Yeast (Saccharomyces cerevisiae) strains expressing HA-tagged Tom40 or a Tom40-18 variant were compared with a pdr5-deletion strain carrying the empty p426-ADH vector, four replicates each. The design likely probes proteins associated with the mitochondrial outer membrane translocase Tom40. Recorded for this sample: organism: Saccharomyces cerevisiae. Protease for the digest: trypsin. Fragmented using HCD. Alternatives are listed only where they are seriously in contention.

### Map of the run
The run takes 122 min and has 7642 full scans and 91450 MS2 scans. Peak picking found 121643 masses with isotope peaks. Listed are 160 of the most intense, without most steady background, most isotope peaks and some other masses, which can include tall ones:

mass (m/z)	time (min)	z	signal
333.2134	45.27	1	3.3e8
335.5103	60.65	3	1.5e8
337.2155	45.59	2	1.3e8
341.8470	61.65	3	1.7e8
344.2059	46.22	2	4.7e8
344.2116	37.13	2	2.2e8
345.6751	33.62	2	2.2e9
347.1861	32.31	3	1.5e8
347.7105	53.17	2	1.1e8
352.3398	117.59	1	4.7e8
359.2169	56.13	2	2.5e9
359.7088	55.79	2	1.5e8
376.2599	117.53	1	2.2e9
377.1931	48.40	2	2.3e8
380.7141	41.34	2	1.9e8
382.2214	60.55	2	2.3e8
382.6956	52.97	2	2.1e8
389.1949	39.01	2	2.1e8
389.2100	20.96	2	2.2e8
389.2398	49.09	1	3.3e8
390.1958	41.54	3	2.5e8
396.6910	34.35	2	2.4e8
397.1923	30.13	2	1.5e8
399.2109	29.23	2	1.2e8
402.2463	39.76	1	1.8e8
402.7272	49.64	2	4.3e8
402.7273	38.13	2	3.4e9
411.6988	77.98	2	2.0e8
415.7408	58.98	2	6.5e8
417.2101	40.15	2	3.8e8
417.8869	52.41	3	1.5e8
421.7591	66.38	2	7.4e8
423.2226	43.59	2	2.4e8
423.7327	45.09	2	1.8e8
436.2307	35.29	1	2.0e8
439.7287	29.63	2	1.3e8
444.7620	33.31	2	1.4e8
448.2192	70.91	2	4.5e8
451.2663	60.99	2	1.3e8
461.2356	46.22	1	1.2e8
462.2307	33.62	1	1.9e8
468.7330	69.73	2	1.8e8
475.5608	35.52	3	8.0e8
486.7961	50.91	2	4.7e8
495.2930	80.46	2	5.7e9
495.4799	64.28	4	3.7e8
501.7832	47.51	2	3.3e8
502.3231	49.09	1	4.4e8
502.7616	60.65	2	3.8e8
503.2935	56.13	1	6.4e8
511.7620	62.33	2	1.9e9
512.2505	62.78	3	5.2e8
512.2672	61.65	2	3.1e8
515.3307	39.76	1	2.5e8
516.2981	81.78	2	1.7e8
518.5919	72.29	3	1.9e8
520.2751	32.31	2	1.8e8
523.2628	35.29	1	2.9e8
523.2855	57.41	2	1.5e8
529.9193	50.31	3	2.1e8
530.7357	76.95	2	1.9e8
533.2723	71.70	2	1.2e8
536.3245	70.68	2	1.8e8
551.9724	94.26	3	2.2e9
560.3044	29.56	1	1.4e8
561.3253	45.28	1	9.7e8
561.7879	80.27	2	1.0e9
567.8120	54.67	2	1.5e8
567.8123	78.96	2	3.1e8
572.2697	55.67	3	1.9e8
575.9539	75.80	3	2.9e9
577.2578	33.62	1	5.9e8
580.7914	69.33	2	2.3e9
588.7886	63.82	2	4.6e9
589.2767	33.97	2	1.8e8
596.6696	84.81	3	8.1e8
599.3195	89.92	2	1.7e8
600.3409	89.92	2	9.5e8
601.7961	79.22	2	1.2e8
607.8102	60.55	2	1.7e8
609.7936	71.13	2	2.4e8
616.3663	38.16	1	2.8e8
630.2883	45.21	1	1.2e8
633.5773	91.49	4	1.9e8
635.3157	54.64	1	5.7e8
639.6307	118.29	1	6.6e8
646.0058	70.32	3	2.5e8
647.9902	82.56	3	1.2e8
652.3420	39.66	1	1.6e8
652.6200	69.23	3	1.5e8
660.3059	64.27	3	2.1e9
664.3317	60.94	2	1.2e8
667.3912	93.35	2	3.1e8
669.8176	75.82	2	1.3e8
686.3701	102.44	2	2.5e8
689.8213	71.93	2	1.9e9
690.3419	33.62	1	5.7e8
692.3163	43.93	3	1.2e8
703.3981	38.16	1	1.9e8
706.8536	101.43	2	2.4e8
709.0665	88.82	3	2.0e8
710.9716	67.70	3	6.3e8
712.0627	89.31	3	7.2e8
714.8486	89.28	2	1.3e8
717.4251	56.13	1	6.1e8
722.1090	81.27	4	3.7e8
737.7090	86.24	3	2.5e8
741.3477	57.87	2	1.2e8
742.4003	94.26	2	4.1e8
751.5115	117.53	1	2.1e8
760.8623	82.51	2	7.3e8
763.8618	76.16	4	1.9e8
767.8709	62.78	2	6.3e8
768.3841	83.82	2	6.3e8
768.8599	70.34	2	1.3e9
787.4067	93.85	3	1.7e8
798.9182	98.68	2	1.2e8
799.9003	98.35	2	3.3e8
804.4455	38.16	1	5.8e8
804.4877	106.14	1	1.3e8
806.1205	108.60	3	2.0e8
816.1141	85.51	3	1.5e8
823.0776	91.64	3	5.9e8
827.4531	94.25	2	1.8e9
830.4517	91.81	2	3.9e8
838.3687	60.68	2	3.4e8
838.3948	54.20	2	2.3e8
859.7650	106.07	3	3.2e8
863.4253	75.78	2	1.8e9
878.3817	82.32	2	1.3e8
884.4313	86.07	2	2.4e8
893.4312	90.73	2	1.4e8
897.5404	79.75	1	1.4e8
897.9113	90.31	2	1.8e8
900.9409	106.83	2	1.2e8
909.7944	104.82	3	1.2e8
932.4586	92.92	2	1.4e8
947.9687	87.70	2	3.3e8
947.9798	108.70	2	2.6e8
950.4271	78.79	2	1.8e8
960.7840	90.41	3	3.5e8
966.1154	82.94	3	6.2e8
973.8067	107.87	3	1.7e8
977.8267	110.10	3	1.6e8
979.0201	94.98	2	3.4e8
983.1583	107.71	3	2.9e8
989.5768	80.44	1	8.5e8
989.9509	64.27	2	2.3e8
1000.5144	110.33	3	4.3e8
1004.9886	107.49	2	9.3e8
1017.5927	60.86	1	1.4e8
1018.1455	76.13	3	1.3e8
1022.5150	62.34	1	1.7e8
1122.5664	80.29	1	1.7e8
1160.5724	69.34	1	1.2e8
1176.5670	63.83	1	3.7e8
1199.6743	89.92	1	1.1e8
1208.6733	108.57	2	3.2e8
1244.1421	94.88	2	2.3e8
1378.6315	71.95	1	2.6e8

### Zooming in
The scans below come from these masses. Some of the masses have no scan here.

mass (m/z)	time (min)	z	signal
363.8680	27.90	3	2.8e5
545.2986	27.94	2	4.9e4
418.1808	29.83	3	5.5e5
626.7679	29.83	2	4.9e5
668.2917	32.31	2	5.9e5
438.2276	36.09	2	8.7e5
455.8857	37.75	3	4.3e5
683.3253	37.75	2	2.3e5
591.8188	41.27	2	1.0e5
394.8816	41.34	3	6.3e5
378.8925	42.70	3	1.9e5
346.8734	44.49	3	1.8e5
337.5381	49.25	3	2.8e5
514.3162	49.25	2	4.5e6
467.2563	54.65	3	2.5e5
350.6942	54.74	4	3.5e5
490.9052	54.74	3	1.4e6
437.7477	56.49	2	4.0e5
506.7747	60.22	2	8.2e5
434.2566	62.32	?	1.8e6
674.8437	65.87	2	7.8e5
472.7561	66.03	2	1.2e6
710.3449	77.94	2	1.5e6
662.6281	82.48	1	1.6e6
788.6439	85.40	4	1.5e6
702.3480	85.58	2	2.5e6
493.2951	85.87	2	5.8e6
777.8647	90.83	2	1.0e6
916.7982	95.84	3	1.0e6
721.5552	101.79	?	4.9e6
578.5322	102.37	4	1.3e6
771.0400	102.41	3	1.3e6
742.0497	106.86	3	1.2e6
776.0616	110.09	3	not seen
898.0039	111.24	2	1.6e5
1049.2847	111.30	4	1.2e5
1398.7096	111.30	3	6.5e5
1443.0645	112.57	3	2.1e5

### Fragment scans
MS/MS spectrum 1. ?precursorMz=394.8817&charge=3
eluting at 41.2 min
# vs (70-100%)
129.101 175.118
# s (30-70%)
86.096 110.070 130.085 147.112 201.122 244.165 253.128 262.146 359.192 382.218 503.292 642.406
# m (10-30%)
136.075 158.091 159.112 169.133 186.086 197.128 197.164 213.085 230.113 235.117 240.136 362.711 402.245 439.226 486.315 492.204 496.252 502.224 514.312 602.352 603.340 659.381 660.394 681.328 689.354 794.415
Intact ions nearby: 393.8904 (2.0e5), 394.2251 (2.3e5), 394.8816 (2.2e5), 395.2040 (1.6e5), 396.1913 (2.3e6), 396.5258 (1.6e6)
Top candidate: KIM(ox)LANHPDK
Probability: 0.99
Peak labels: 86.10 imm(L/I), 110.07 imm(H), 129.10 y1-18, 130.09 y1-17, 147.11 y1, 359.19 y3, 496.25 y4, 681.33 y6, 794.42 y7

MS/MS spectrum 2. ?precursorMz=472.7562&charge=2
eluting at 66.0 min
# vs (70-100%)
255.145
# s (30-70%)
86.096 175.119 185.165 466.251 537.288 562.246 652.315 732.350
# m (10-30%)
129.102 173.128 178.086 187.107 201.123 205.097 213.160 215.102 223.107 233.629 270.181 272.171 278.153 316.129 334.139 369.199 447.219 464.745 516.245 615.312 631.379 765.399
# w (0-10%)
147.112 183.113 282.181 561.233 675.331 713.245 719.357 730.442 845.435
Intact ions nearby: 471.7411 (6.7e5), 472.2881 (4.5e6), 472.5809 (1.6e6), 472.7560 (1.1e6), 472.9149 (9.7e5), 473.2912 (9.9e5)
Top candidate: VLGIDGGEGK
Probability: 0.99
Peak labels: 86.10 imm(L/I), 129.10 y1-18, 147.11 y1, 185.17 a2, 187.11 y2-17, 213.16 b2, 270.18 b3, 447.22 y5, 562.25 y6, 675.33 y7, 732.35 y8, 845.44 y9

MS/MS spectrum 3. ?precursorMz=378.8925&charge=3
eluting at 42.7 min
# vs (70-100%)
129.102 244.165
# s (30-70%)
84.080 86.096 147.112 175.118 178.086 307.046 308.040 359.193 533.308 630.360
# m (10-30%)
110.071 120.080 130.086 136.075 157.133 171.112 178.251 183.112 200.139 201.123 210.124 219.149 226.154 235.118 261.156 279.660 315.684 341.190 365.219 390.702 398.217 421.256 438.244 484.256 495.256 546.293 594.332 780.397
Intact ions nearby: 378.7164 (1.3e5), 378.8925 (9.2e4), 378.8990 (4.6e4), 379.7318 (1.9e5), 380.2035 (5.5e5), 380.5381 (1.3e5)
Top candidate: ILKPHVGENK
Probability: 0.90
Peak labels: 84.08 imm(K-17), 86.10 imm(L/I), 110.07 imm(H), 129.10 y1-18, 130.09 y1-17, 147.11 y1, 261.16 y2, 390.70 y7^2+, 780.40 y7

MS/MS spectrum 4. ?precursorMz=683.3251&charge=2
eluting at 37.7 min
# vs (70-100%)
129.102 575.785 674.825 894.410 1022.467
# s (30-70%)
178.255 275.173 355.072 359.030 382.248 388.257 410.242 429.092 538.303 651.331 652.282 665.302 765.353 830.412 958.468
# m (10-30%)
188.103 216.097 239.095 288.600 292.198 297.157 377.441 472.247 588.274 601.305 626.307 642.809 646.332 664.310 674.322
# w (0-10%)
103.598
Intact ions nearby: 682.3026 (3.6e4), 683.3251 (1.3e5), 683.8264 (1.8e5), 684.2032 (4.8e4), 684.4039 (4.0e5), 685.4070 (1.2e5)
Top candidate: NTKQEISEM(ox)NR
Probability: 0.99
Peak labels: 188.10 a2, 216.10 b2, 472.25 b4, 575.79 y9^2+, 588.27 y5-64, 601.31 b5, 626.31 y10^2+, 651.33 parent-64^2+, 652.28 y5, 674.32 parent-18^2+, 674.83 parent-17^2+, 765.35 y6, 830.41 y7-64, 894.41 y7, 958.47 y8-64, 1022.47 y8

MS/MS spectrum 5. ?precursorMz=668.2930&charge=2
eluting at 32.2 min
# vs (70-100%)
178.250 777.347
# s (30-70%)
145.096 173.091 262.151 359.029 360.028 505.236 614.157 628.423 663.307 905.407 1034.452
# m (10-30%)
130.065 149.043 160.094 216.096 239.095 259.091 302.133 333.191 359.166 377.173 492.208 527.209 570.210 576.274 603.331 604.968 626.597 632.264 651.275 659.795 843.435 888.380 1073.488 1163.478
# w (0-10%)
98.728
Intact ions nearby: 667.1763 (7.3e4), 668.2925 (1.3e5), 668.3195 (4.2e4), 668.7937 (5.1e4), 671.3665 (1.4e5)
Top candidate: TAEEQNSASNER
Probability: 0.99
Peak labels: 145.10 a2, 173.09 b2, 259.09 int(EE), 302.13 b3, 505.24 y4, 576.27 y5, 663.31 y6, 777.35 y7, 888.38 y8-17, 905.41 y8, 1034.45 y9, 1163.48 y10

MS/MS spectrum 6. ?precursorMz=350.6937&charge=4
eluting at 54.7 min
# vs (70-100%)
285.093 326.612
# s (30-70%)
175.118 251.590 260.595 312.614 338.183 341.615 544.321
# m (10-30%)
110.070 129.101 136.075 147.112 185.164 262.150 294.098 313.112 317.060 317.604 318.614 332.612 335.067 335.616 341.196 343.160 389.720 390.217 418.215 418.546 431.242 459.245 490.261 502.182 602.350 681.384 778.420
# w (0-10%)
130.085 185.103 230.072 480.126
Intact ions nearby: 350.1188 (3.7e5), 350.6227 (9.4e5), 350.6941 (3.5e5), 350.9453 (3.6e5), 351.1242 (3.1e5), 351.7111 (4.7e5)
Top candidate: ISHGNLPHLQQR
Probability: 0.99
Peak labels: 110.07 imm(H), 175.12 y1, 338.18 b3, 341.20 y5^2+, 389.72 y6^2+, 431.24 y3, 544.32 y4, 681.38 y5, 778.42 y6

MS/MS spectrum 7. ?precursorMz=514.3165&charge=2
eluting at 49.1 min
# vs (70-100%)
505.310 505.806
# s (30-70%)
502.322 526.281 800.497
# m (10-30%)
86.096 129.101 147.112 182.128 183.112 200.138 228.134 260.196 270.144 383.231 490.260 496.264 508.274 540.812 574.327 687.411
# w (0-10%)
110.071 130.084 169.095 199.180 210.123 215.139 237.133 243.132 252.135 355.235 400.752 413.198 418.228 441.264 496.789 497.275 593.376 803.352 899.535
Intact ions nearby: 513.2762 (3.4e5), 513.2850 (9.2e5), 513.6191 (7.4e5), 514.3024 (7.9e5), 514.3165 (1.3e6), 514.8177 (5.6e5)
Top candidate: QVLIRPSSK
Probability: 0.50
Could also be: QVLLRPSSK [0.50]
Peak labels (best match): 86.10 imm(L/I), 129.10 y1-18, 130.08 y1-17, 147.11 y1, 200.14 a2, 210.12 b2-18, 228.13 b2, 400.75 y7^2+, 418.23 y4, 441.26 b8^2+, 505.31 parent-18^2+, 505.81 parent-17^2+, 574.33 y5, 593.38 b5-17, 687.41 y6, 800.50 y7

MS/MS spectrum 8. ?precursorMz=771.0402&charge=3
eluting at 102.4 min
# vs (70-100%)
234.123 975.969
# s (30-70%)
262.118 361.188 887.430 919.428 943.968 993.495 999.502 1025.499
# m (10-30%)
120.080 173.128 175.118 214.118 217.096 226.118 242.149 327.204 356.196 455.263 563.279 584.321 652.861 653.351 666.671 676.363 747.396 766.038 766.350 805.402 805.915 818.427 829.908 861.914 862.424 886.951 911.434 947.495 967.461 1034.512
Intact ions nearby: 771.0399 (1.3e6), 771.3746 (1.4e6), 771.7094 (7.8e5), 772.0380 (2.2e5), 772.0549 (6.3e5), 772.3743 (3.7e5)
Top candidate: NFVIDEC[+71.0371]DKVLEELDM[+15.9949]RR
Probability: 0.90
Peak labels: 120.08 imm(F), 175.12 y1, 234.12 a2, 262.12 b2, 361.19 b3, 652.86 y10^2+, 829.91 y13-64^2+, 861.91 y13^2+, 887.43 y14-64^2+, 919.43 y14^2+, 943.97 y15-64^2+, 967.46 y15-17^2+, 975.97 y15^2+, 1025.50 y16^2+

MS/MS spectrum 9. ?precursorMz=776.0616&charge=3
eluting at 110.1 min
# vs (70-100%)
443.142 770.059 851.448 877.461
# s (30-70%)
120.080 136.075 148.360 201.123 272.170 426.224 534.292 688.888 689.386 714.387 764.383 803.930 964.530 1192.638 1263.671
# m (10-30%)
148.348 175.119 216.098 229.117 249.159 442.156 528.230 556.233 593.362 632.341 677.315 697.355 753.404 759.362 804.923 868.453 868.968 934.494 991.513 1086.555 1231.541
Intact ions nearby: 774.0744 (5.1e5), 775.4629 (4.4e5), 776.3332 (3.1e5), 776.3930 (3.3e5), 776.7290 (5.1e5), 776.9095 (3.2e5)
Top candidate: QSEDIFTELADILHSNQIPR
Probability: 0.99
Peak labels: 120.08 imm(F), 175.12 y1, 201.12 int(DI-28), 216.10 b2, 229.12 int(DI), 272.17 y2, 426.22 y7^2+, 442.16 b4-18, 443.14 b4-17, 632.34 y11^2+, 688.89 y12^2+, 689.39 y12^2+ 13C, 697.36 y6-17, 714.39 y6, 753.40 y13^2+, 770.06 parent-18^3+, 803.93 y14^2+, 851.45 y7, 868.45 y15-18^2+, 877.46 y15^2+, 964.53 y8, 991.51 y17^2+, 1192.64 y10, 1231.54 b11-18, 1263.67 y11

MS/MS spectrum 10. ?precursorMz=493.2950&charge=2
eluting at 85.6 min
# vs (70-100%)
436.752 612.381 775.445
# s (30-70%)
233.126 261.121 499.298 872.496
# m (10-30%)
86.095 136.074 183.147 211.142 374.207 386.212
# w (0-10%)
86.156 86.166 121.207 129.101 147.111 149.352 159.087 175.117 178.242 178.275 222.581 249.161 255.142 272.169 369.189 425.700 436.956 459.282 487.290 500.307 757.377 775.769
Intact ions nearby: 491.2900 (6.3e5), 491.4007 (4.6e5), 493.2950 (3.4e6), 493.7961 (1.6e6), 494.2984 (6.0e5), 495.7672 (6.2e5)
Top candidate: LPYLLNPR
Probability: 0.99
Peak labels: 86.10 imm(L/I), 136.07 imm(Y), 175.12 y1, 183.15 a2, 211.14 b2, 233.13 int(PY-28), 255.14 y2-17, 261.12 int(PY), 272.17 y2, 369.19 y3-17, 374.21 b3, 386.21 y3, 436.75 y7^2+, 487.29 b4, 499.30 y4, 612.38 y5, 775.45 y6, 872.50 y7

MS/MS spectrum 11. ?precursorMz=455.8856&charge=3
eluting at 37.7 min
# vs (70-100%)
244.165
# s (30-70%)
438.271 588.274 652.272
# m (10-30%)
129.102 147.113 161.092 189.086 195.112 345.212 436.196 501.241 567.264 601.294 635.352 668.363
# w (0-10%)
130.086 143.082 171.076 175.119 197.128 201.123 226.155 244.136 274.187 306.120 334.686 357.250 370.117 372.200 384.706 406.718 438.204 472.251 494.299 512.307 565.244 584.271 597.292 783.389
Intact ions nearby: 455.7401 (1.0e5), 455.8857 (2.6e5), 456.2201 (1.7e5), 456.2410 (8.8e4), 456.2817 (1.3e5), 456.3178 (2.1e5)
The same neutral mass as scan 4, in a different charge state and at about the same time. Shared peaks include scan 4's b4, b5 and y5.
Top candidate: NTKQEISEM(ox)NR
Probability: 0.99
Peak labels: 175.12 y1, 372.20 y3-64, 436.20 y3, 472.25 b4, 501.24 y4-64, 565.24 y4, 567.26 y9-17^2+, 584.27 b5-17, 588.27 y5-64, 601.29 b5, 652.27 y5

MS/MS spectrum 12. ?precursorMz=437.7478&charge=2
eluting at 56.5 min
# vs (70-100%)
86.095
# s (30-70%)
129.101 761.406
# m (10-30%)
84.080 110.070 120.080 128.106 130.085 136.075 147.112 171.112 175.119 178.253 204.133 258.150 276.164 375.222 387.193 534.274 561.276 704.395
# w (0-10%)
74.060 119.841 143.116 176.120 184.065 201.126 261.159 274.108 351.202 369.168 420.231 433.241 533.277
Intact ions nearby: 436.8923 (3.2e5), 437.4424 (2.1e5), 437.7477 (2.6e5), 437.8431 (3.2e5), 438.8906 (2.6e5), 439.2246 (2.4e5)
Top candidate: IGDTIVEK
Probability: 0.80
Could also be: something unlisted [0.20]
Peak labels: 74.06 imm(T), 84.08 imm(K-17), 86.10 imm(L/I), 129.10 y1-18, 130.09 y1-17, 143.12 a2, 147.11 y1, 171.11 b2, 375.22 y3, 387.19 b4, 704.40 y6, 761.41 y7

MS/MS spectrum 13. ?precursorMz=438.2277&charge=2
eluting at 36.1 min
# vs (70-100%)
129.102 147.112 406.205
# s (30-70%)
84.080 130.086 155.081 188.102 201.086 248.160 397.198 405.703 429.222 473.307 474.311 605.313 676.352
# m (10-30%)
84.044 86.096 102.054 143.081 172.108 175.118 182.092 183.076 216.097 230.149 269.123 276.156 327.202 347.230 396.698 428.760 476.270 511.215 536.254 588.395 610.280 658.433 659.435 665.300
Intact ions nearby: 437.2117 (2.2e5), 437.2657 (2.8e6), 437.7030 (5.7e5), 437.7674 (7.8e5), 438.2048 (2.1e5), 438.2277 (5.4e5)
Top candidate: QAAEEVTK
Probability: 0.99
Peak labels: 84.04 imm(E-18), 84.08 imm(K-17), 102.05 imm(E), 129.10 y1-18, 130.09 y1-17, 147.11 y1, 172.11 a2, 182.09 b2-18, 183.08 b2-17, 230.15 y2-18, 248.16 y2, 347.23 y3, 429.22 parent-18^2+, 476.27 y4, 511.22 b5-18, 605.31 y5, 610.28 b6-18, 676.35 y6

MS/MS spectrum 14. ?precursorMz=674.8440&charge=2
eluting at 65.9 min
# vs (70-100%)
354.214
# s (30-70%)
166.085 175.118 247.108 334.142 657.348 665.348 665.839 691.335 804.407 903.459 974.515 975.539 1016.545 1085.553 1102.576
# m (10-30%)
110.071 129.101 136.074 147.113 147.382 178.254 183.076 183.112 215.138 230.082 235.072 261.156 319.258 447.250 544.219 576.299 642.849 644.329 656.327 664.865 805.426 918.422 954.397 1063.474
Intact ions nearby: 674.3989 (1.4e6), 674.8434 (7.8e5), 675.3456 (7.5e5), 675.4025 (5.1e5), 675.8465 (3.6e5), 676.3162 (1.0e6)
Top candidate: VM(ox)QGLIDESVNK
Probability: 0.99
Peak labels: 129.10 y1-18, 147.11 y1, 183.11 b2-64, 247.11 b2, 261.16 y2, 447.25 y4, 576.30 y5, 665.84 parent-18^2+, 691.34 y6, 804.41 y7, 974.52 y9, 1085.55 y10-17, 1102.58 y10

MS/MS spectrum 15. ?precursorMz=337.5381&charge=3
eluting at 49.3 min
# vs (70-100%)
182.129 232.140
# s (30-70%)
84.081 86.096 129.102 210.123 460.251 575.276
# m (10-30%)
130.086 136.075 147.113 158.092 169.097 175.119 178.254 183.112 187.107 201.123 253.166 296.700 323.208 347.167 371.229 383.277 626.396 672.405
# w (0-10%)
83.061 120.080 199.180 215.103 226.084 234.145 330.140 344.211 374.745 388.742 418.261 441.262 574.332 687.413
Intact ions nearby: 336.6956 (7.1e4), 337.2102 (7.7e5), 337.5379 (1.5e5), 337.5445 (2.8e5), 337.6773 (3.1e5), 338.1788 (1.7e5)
Top candidate: (pyro)-QVLIRPSSK
Probability: 0.50
Could also be: (pyro)-QVLLRPSSK [0.50]
Peak labels (best match): 84.08 imm(K-17), 86.10 imm(L/I), 129.10 y1-18, 130.09 y1-17, 147.11 y1, 183.11 a2, 234.15 y2, 344.21 y6^2+, 574.33 y5, 687.41 y6

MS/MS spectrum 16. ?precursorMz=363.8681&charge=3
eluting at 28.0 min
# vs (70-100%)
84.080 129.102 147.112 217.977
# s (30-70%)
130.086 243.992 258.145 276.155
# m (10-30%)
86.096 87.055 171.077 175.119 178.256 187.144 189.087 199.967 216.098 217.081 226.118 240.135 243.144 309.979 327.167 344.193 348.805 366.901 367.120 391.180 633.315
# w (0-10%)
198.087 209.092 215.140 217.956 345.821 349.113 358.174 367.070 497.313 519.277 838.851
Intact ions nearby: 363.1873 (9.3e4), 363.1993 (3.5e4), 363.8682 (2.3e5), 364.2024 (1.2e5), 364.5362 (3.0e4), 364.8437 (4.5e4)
Top candidate: KNTINKDEK
Probability: 0.99
Peak labels: 84.08 imm(K-17), 86.10 imm(L/I), 87.06 imm(N), 129.10 y1-18, 130.09 y1-17, 147.11 y1, 226.12 b2-17, 243.14 b2, 258.15 y2-18, 276.16 y2, 327.17 b3-17, 344.19 b3, 391.18 y3, 519.28 y4, 633.32 y5

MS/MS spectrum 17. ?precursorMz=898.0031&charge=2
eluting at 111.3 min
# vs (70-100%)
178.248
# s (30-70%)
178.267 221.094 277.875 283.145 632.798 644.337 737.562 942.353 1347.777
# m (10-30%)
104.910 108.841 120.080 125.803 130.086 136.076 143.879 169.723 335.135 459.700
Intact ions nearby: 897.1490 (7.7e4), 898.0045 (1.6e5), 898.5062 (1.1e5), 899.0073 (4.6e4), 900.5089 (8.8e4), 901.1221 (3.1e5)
Top candidate: GYNIYILETLLQNIK
Probability: 0.55
Could also be: something unlisted [0.45]
Peak labels: 130.09 y1-17, 136.08 imm(Y), 221.09 b2, 335.14 b3, 1347.78 y11

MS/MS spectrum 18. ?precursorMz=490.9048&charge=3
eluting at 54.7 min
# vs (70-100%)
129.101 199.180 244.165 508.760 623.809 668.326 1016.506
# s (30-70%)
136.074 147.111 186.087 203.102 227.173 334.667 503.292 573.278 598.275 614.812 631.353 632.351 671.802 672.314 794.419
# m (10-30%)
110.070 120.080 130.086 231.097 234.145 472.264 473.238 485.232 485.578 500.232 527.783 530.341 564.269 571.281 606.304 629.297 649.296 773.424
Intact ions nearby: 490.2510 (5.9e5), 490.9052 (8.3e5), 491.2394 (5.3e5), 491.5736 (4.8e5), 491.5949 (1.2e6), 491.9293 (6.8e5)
Top candidate: KFFENHPSYSSK
Probability: 0.99
Peak labels: 110.07 imm(H), 120.08 imm(F), 129.10 y1-18, 130.09 y1-17, 136.07 imm(Y), 147.11 y1, 234.15 y2, 334.67 y6^2+, 485.23 parent-17^3+, 571.28 y5, 598.28 y10^2+, 649.30 b5-17, 668.33 y6, 671.80 y11^2+

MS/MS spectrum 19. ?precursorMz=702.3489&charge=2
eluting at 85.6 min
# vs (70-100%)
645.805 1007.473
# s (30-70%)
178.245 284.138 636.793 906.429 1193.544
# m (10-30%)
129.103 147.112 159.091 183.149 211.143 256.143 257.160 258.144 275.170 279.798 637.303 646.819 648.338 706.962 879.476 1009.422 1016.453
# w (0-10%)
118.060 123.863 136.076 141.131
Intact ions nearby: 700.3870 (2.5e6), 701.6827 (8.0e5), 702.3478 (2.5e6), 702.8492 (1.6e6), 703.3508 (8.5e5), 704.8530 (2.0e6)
Top candidate: LPWTEEEMIQK
Probability: 0.99
Peak labels: 129.10 y1-18, 147.11 y1, 159.09 imm(W), 183.15 a2, 211.14 b2, 256.14 int(PW-28), 257.16 y2-18, 258.14 y2-17, 275.17 y2, 284.14 int(PW), 636.79 y10-18^2+, 637.30 y10-17^2+, 645.81 y10^2+, 648.34 y5, 906.43 y7, 1007.47 y8, 1016.45 b8, 1193.54 y9

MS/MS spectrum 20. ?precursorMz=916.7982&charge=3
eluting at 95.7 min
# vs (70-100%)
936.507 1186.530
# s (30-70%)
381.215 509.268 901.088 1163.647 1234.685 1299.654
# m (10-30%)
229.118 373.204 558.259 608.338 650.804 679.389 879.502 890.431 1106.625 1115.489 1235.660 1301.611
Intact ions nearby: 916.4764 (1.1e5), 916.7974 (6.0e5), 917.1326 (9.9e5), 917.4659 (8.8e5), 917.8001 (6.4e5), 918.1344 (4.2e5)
Top candidate: unidentified

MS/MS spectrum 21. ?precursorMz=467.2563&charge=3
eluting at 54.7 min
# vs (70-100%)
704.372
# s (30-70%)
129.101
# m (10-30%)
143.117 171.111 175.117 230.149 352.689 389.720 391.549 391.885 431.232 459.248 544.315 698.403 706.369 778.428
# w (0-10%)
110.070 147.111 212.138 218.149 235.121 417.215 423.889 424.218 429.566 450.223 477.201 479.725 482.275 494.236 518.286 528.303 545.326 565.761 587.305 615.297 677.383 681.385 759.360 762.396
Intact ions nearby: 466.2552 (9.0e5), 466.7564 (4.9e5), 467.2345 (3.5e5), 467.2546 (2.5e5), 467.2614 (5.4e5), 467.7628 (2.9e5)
Same neutral mass as scan 6, at another charge and at about the same time. Recurring here: scan 6's y1, y3, y4, y6 and y6^2+.
Top candidate: ISHGNLPHLQQR
Probability: 0.90
Peak labels: 110.07 imm(H), 175.12 y1, 389.72 y6^2+, 431.23 y3, 544.32 y4, 778.43 y6

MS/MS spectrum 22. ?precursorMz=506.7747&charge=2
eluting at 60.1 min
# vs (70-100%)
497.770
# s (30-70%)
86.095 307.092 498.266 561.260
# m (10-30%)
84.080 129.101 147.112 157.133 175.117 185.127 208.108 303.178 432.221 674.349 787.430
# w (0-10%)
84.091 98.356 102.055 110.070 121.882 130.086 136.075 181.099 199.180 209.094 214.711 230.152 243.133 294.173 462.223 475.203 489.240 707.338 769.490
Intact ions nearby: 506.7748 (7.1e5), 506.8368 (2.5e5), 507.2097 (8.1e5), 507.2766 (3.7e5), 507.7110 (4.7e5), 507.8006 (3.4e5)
Top candidate: QPLLEEQR
Probability: 0.99
Peak labels: 86.10 imm(L/I), 102.06 imm(E), 175.12 y1, 208.11 b2-18, 209.09 b2-17, 243.13 int(LE), 303.18 y2, 432.22 y3, 497.77 parent-18^2+, 498.27 parent-17^2+, 561.26 y4, 674.35 y5, 787.43 y6

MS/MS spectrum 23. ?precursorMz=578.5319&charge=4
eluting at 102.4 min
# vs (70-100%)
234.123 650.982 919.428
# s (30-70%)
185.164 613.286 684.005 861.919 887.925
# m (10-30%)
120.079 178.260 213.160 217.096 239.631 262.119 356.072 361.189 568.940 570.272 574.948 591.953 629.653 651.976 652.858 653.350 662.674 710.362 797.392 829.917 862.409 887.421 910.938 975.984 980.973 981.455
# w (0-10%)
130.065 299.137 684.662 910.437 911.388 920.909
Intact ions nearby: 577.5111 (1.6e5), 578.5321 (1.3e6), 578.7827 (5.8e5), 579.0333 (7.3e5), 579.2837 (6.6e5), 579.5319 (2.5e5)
The same neutral mass as scan 8, at another charge and at about the same time. The peaks in common include scan 8's b2, b3, y10^2+, y13^2+ and y14^2+.
Top candidate: NFVIDEC[+71.0371]DKVLEELDM[+15.9949]RR
Probability: 0.90
Peak labels: 120.08 imm(F), 185.16 int(VI-28), 213.16 int(VI), 234.12 a2, 239.63 y3^2+, 262.12 b2, 361.19 b3, 574.95 y13^3+, 613.29 y14^3+, 650.98 y15^3+, 652.86 y10^2+, 684.01 y16^3+, 710.36 y11^2+, 797.39 y12^2+, 829.92 y13-64^2+, 861.92 y13^2+, 919.43 y14^2+

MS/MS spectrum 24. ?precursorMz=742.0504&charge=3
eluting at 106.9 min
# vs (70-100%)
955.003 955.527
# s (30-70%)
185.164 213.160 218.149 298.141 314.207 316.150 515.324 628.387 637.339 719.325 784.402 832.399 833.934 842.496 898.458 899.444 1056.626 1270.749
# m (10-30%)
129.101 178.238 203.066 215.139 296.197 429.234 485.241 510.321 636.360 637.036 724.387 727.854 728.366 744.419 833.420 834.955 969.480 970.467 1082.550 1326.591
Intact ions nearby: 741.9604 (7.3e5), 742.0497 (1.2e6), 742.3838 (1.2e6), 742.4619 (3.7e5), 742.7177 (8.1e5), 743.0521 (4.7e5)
Top candidate: DSILEVLKDELHLDEQEAK
Probability: 0.99
Peak labels: 129.10 y1-18, 185.16 int(VL-28), 203.07 b2, 213.16 int(VL), 218.15 y2, 296.20 int(SIL-18), 298.14 b3-18, 314.21 int(SIL), 316.15 b3, 429.23 b4, 485.24 y8^2+, 719.33 y6, 727.85 y12^2+, 744.42 b13-18^2+, 784.40 y13^2+, 832.40 y7, 833.93 y14^2+, 898.46 y15^2+, 955.00 y16^2+, 969.48 y8, 1082.55 y9

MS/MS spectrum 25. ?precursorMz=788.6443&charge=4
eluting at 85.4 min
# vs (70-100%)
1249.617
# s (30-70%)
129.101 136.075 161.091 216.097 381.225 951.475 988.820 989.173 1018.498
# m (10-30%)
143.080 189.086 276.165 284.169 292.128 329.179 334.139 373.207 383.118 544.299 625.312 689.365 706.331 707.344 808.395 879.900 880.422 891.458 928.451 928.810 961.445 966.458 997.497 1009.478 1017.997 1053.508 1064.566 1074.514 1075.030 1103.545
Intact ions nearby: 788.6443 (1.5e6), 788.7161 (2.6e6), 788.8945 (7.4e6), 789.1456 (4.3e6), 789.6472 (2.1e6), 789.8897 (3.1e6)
Top candidate: STYQESLHGISEDLTLKPVSSATYYPHK
Probability: 0.90
Peak labels: 129.10 y1-18, 136.08 imm(Y), 161.09 a2, 189.09 b2, 284.17 y2, 292.13 int(YQ), 334.14 b3-18, 381.23 y3, 544.30 y4, 625.31 y11^2+, 689.37 y12^2+, 707.34 y5, 808.40 y6, 891.46 y24^3+, 966.46 y8, 1053.51 y9, 1249.62 y11

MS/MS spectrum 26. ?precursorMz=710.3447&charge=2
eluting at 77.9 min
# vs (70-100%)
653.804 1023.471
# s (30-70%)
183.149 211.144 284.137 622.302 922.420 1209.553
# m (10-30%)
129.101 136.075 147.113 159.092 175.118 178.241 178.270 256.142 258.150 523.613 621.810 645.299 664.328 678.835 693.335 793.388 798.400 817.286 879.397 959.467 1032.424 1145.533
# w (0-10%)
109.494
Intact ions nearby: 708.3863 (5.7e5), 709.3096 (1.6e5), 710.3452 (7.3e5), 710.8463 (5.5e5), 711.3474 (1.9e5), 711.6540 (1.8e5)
Relative to scan 19, the neutral mass is about 15.99 Da heavier. Shared peaks include that scan's b2 and y1. Moved by the same mass: that scan's b8 to 1032.42, y5 to 664.33, y7 to 922.42, y8 to 1023.47, y9 to 1209.55.
Top candidate: LPWTEEEM(ox)IQK
Probability: 0.99
Peak labels: 129.10 y1-18, 147.11 y1, 159.09 imm(W), 183.15 a2, 211.14 b2, 258.15 y2-17, 284.14 int(PW), 645.30 y10-17^2+, 653.80 y10^2+, 664.33 y5, 793.39 y6, 922.42 y7, 959.47 y8-64, 1023.47 y8, 1032.42 b8, 1145.53 b9, 1209.55 y9

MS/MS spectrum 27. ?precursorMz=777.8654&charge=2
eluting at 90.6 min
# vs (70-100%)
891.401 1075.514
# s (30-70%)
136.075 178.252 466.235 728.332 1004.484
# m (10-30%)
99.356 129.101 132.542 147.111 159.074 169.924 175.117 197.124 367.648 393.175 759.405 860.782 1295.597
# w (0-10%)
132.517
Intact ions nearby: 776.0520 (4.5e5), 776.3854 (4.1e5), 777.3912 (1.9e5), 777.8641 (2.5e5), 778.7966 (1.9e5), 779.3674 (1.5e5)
Top candidate: SATGYAIYFDYQR
Probability: 0.99
Peak labels: 136.08 imm(Y), 159.07 b2, 175.12 y1, 393.18 int(ATGY), 466.24 y3, 728.33 y5, 891.40 y6, 1004.48 y7, 1075.51 y8, 1295.60 y10

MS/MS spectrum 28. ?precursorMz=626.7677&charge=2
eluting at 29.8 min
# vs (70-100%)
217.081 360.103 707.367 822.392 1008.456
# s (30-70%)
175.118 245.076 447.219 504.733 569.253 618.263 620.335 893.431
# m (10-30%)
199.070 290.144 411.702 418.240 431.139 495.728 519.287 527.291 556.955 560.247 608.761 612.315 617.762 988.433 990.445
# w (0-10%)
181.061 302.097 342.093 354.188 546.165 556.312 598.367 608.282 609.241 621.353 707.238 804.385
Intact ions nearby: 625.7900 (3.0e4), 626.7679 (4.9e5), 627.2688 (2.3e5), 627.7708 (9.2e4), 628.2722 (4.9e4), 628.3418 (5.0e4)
Top candidate: DEDADSTTKDR
Probability: 0.99
Peak labels: 175.12 y1, 217.08 a2, 245.08 b2, 290.14 y2, 302.10 int(DAD), 342.09 b3-18, 354.19 y6^2+, 360.10 b3, 411.70 y7^2+, 418.24 y3, 431.14 b4, 447.22 y8^2+, 495.73 y9-18^2+, 504.73 y9^2+, 519.29 y4, 546.17 b5, 560.25 y10-18^2+, 569.25 y10^2+, 617.76 parent-18^2+, 618.26 parent-18^2+ 13C, 620.34 y5, 707.37 y6, 804.39 y7-18, 822.39 y7, 893.43 y8, 990.45 y9-18, 1008.46 y9

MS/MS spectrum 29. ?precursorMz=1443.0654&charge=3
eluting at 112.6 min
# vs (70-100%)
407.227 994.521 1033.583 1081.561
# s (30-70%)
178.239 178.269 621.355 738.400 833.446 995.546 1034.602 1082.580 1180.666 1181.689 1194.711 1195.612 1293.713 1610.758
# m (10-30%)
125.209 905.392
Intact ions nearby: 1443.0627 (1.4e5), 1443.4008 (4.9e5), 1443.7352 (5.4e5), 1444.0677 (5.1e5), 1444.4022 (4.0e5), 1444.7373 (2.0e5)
Top candidate: AAIRDPNPVVFLENELLYGESFEISEEALSPEFTLPYK
Probability: 0.60
Could also be: something unlisted [0.40]
Peak labels: 407.23 y3, 621.36 y5, 738.40 b7, 833.45 b15^2+, 994.52 y8, 1033.58 b10, 1081.56 y9, 1180.67 b11, 1293.71 b12

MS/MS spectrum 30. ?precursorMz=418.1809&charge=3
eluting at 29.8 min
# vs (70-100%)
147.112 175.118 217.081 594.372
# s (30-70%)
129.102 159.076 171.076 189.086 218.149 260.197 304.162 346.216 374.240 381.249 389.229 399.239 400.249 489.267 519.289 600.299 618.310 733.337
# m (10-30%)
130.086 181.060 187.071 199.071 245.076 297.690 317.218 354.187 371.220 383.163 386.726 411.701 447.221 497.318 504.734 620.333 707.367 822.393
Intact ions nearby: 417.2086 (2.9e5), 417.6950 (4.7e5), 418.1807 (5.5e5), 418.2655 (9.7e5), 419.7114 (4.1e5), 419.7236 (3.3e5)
The same neutral mass as scan 28, at another charge and at about the same time. Shared peaks include that scan's y4, y5, y6, y6^2+, y7, y7^2+, y8^2+ and y9^2+.
Top candidate: DEDADSTTKDR
Probability: 0.99
Peak labels: 175.12 y1, 217.08 a2, 245.08 b2, 354.19 y6^2+, 411.70 y7^2+, 447.22 y8^2+, 504.73 y9^2+, 519.29 y4, 620.33 y5, 707.37 y6, 822.39 y7

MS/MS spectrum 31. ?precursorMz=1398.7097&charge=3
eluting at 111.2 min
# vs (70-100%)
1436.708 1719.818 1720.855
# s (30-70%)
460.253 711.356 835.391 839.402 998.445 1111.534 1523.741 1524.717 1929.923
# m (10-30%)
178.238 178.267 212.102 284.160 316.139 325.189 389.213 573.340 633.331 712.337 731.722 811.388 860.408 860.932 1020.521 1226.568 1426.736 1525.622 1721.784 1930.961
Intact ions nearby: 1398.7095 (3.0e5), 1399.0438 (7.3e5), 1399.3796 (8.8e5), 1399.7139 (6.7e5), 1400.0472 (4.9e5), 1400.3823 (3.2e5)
Top candidate: AAFVAIGNTYGFLTPNLWAEQPLPVSPLDIYSDEASAQK
Probability: 0.90
Peak labels: 212.10 int(PN), 284.16 int(PVS), 325.19 int(PNL), 389.21 b4, 460.25 b5, 573.34 b6, 633.33 y6, 835.39 y8, 860.41 y16^2+, 998.45 y9, 1020.52 y19-18^2+, 1111.53 y10, 1226.57 y11, 1426.74 b14, 1436.71 y13, 1523.74 y14, 1719.82 y16

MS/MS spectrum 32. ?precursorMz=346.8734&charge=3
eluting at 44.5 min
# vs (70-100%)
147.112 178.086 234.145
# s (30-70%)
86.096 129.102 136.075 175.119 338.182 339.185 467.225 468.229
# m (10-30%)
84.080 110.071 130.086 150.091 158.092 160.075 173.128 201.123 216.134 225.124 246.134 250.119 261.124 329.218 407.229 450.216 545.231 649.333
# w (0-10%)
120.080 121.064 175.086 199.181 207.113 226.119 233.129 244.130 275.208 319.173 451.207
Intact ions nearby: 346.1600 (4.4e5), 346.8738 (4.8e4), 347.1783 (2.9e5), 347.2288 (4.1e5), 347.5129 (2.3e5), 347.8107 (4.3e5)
Top candidate: none found

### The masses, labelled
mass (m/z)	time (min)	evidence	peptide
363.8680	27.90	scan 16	KNTINKDEK
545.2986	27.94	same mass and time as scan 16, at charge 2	KNTINKDEK
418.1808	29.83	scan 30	DEDADSTTKDR
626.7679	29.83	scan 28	DEDADSTTKDR
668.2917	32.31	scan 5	TAEEQNSASNER
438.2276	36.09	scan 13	QAAEEVTK
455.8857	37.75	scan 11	NTKQEISEM(ox)NR
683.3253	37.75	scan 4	NTKQEISEM(ox)NR
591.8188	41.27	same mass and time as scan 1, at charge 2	KIM(ox)LANHPDK
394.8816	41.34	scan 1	KIM(ox)LANHPDK
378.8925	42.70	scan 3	ILKPHVGENK
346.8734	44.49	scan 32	unknown
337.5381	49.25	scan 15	(pyro)-QVLIRPSSK (I or L uncertain)
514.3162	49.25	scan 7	QVLIRPSSK (I or L uncertain)
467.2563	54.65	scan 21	ISHGNLPHLQQR
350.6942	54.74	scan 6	ISHGNLPHLQQR
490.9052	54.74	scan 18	KFFENHPSYSSK
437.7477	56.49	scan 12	IGDTIVEK (uncertain)
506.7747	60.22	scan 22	QPLLEEQR
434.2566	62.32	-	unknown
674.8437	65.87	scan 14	VM(ox)QGLIDESVNK
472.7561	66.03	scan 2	VLGIDGGEGK
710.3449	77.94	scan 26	LPWTEEEM(ox)IQK
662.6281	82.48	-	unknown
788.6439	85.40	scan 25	STYQESLHGISEDLTLKPVSSATYYPHK
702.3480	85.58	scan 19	LPWTEEEMIQK
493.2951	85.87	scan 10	LPYLLNPR
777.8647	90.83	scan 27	SATGYAIYFDYQR
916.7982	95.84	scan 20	unknown
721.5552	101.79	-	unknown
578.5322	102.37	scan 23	NFVIDEC[+71.0371]DKVLEELDM[+15.9949]RR
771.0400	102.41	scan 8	NFVIDEC[+71.0371]DKVLEELDM[+15.9949]RR
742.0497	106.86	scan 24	DSILEVLKDELHLDEQEAK
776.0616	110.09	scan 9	QSEDIFTELADILHSNQIPR
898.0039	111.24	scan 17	GYNIYILETLLQNIK (uncertain)
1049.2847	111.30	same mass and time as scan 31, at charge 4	AAFVAIGNTYGFLTPNLWAEQPLPVSPLDIYSDEASAQK
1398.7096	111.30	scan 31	AAFVAIGNTYGFLTPNLWAEQPLPVSPLDIYSDEASAQK
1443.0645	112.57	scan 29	AAIRDPNPVVFLENELLYGESFEISEEALSPEFTLPYK (uncertain)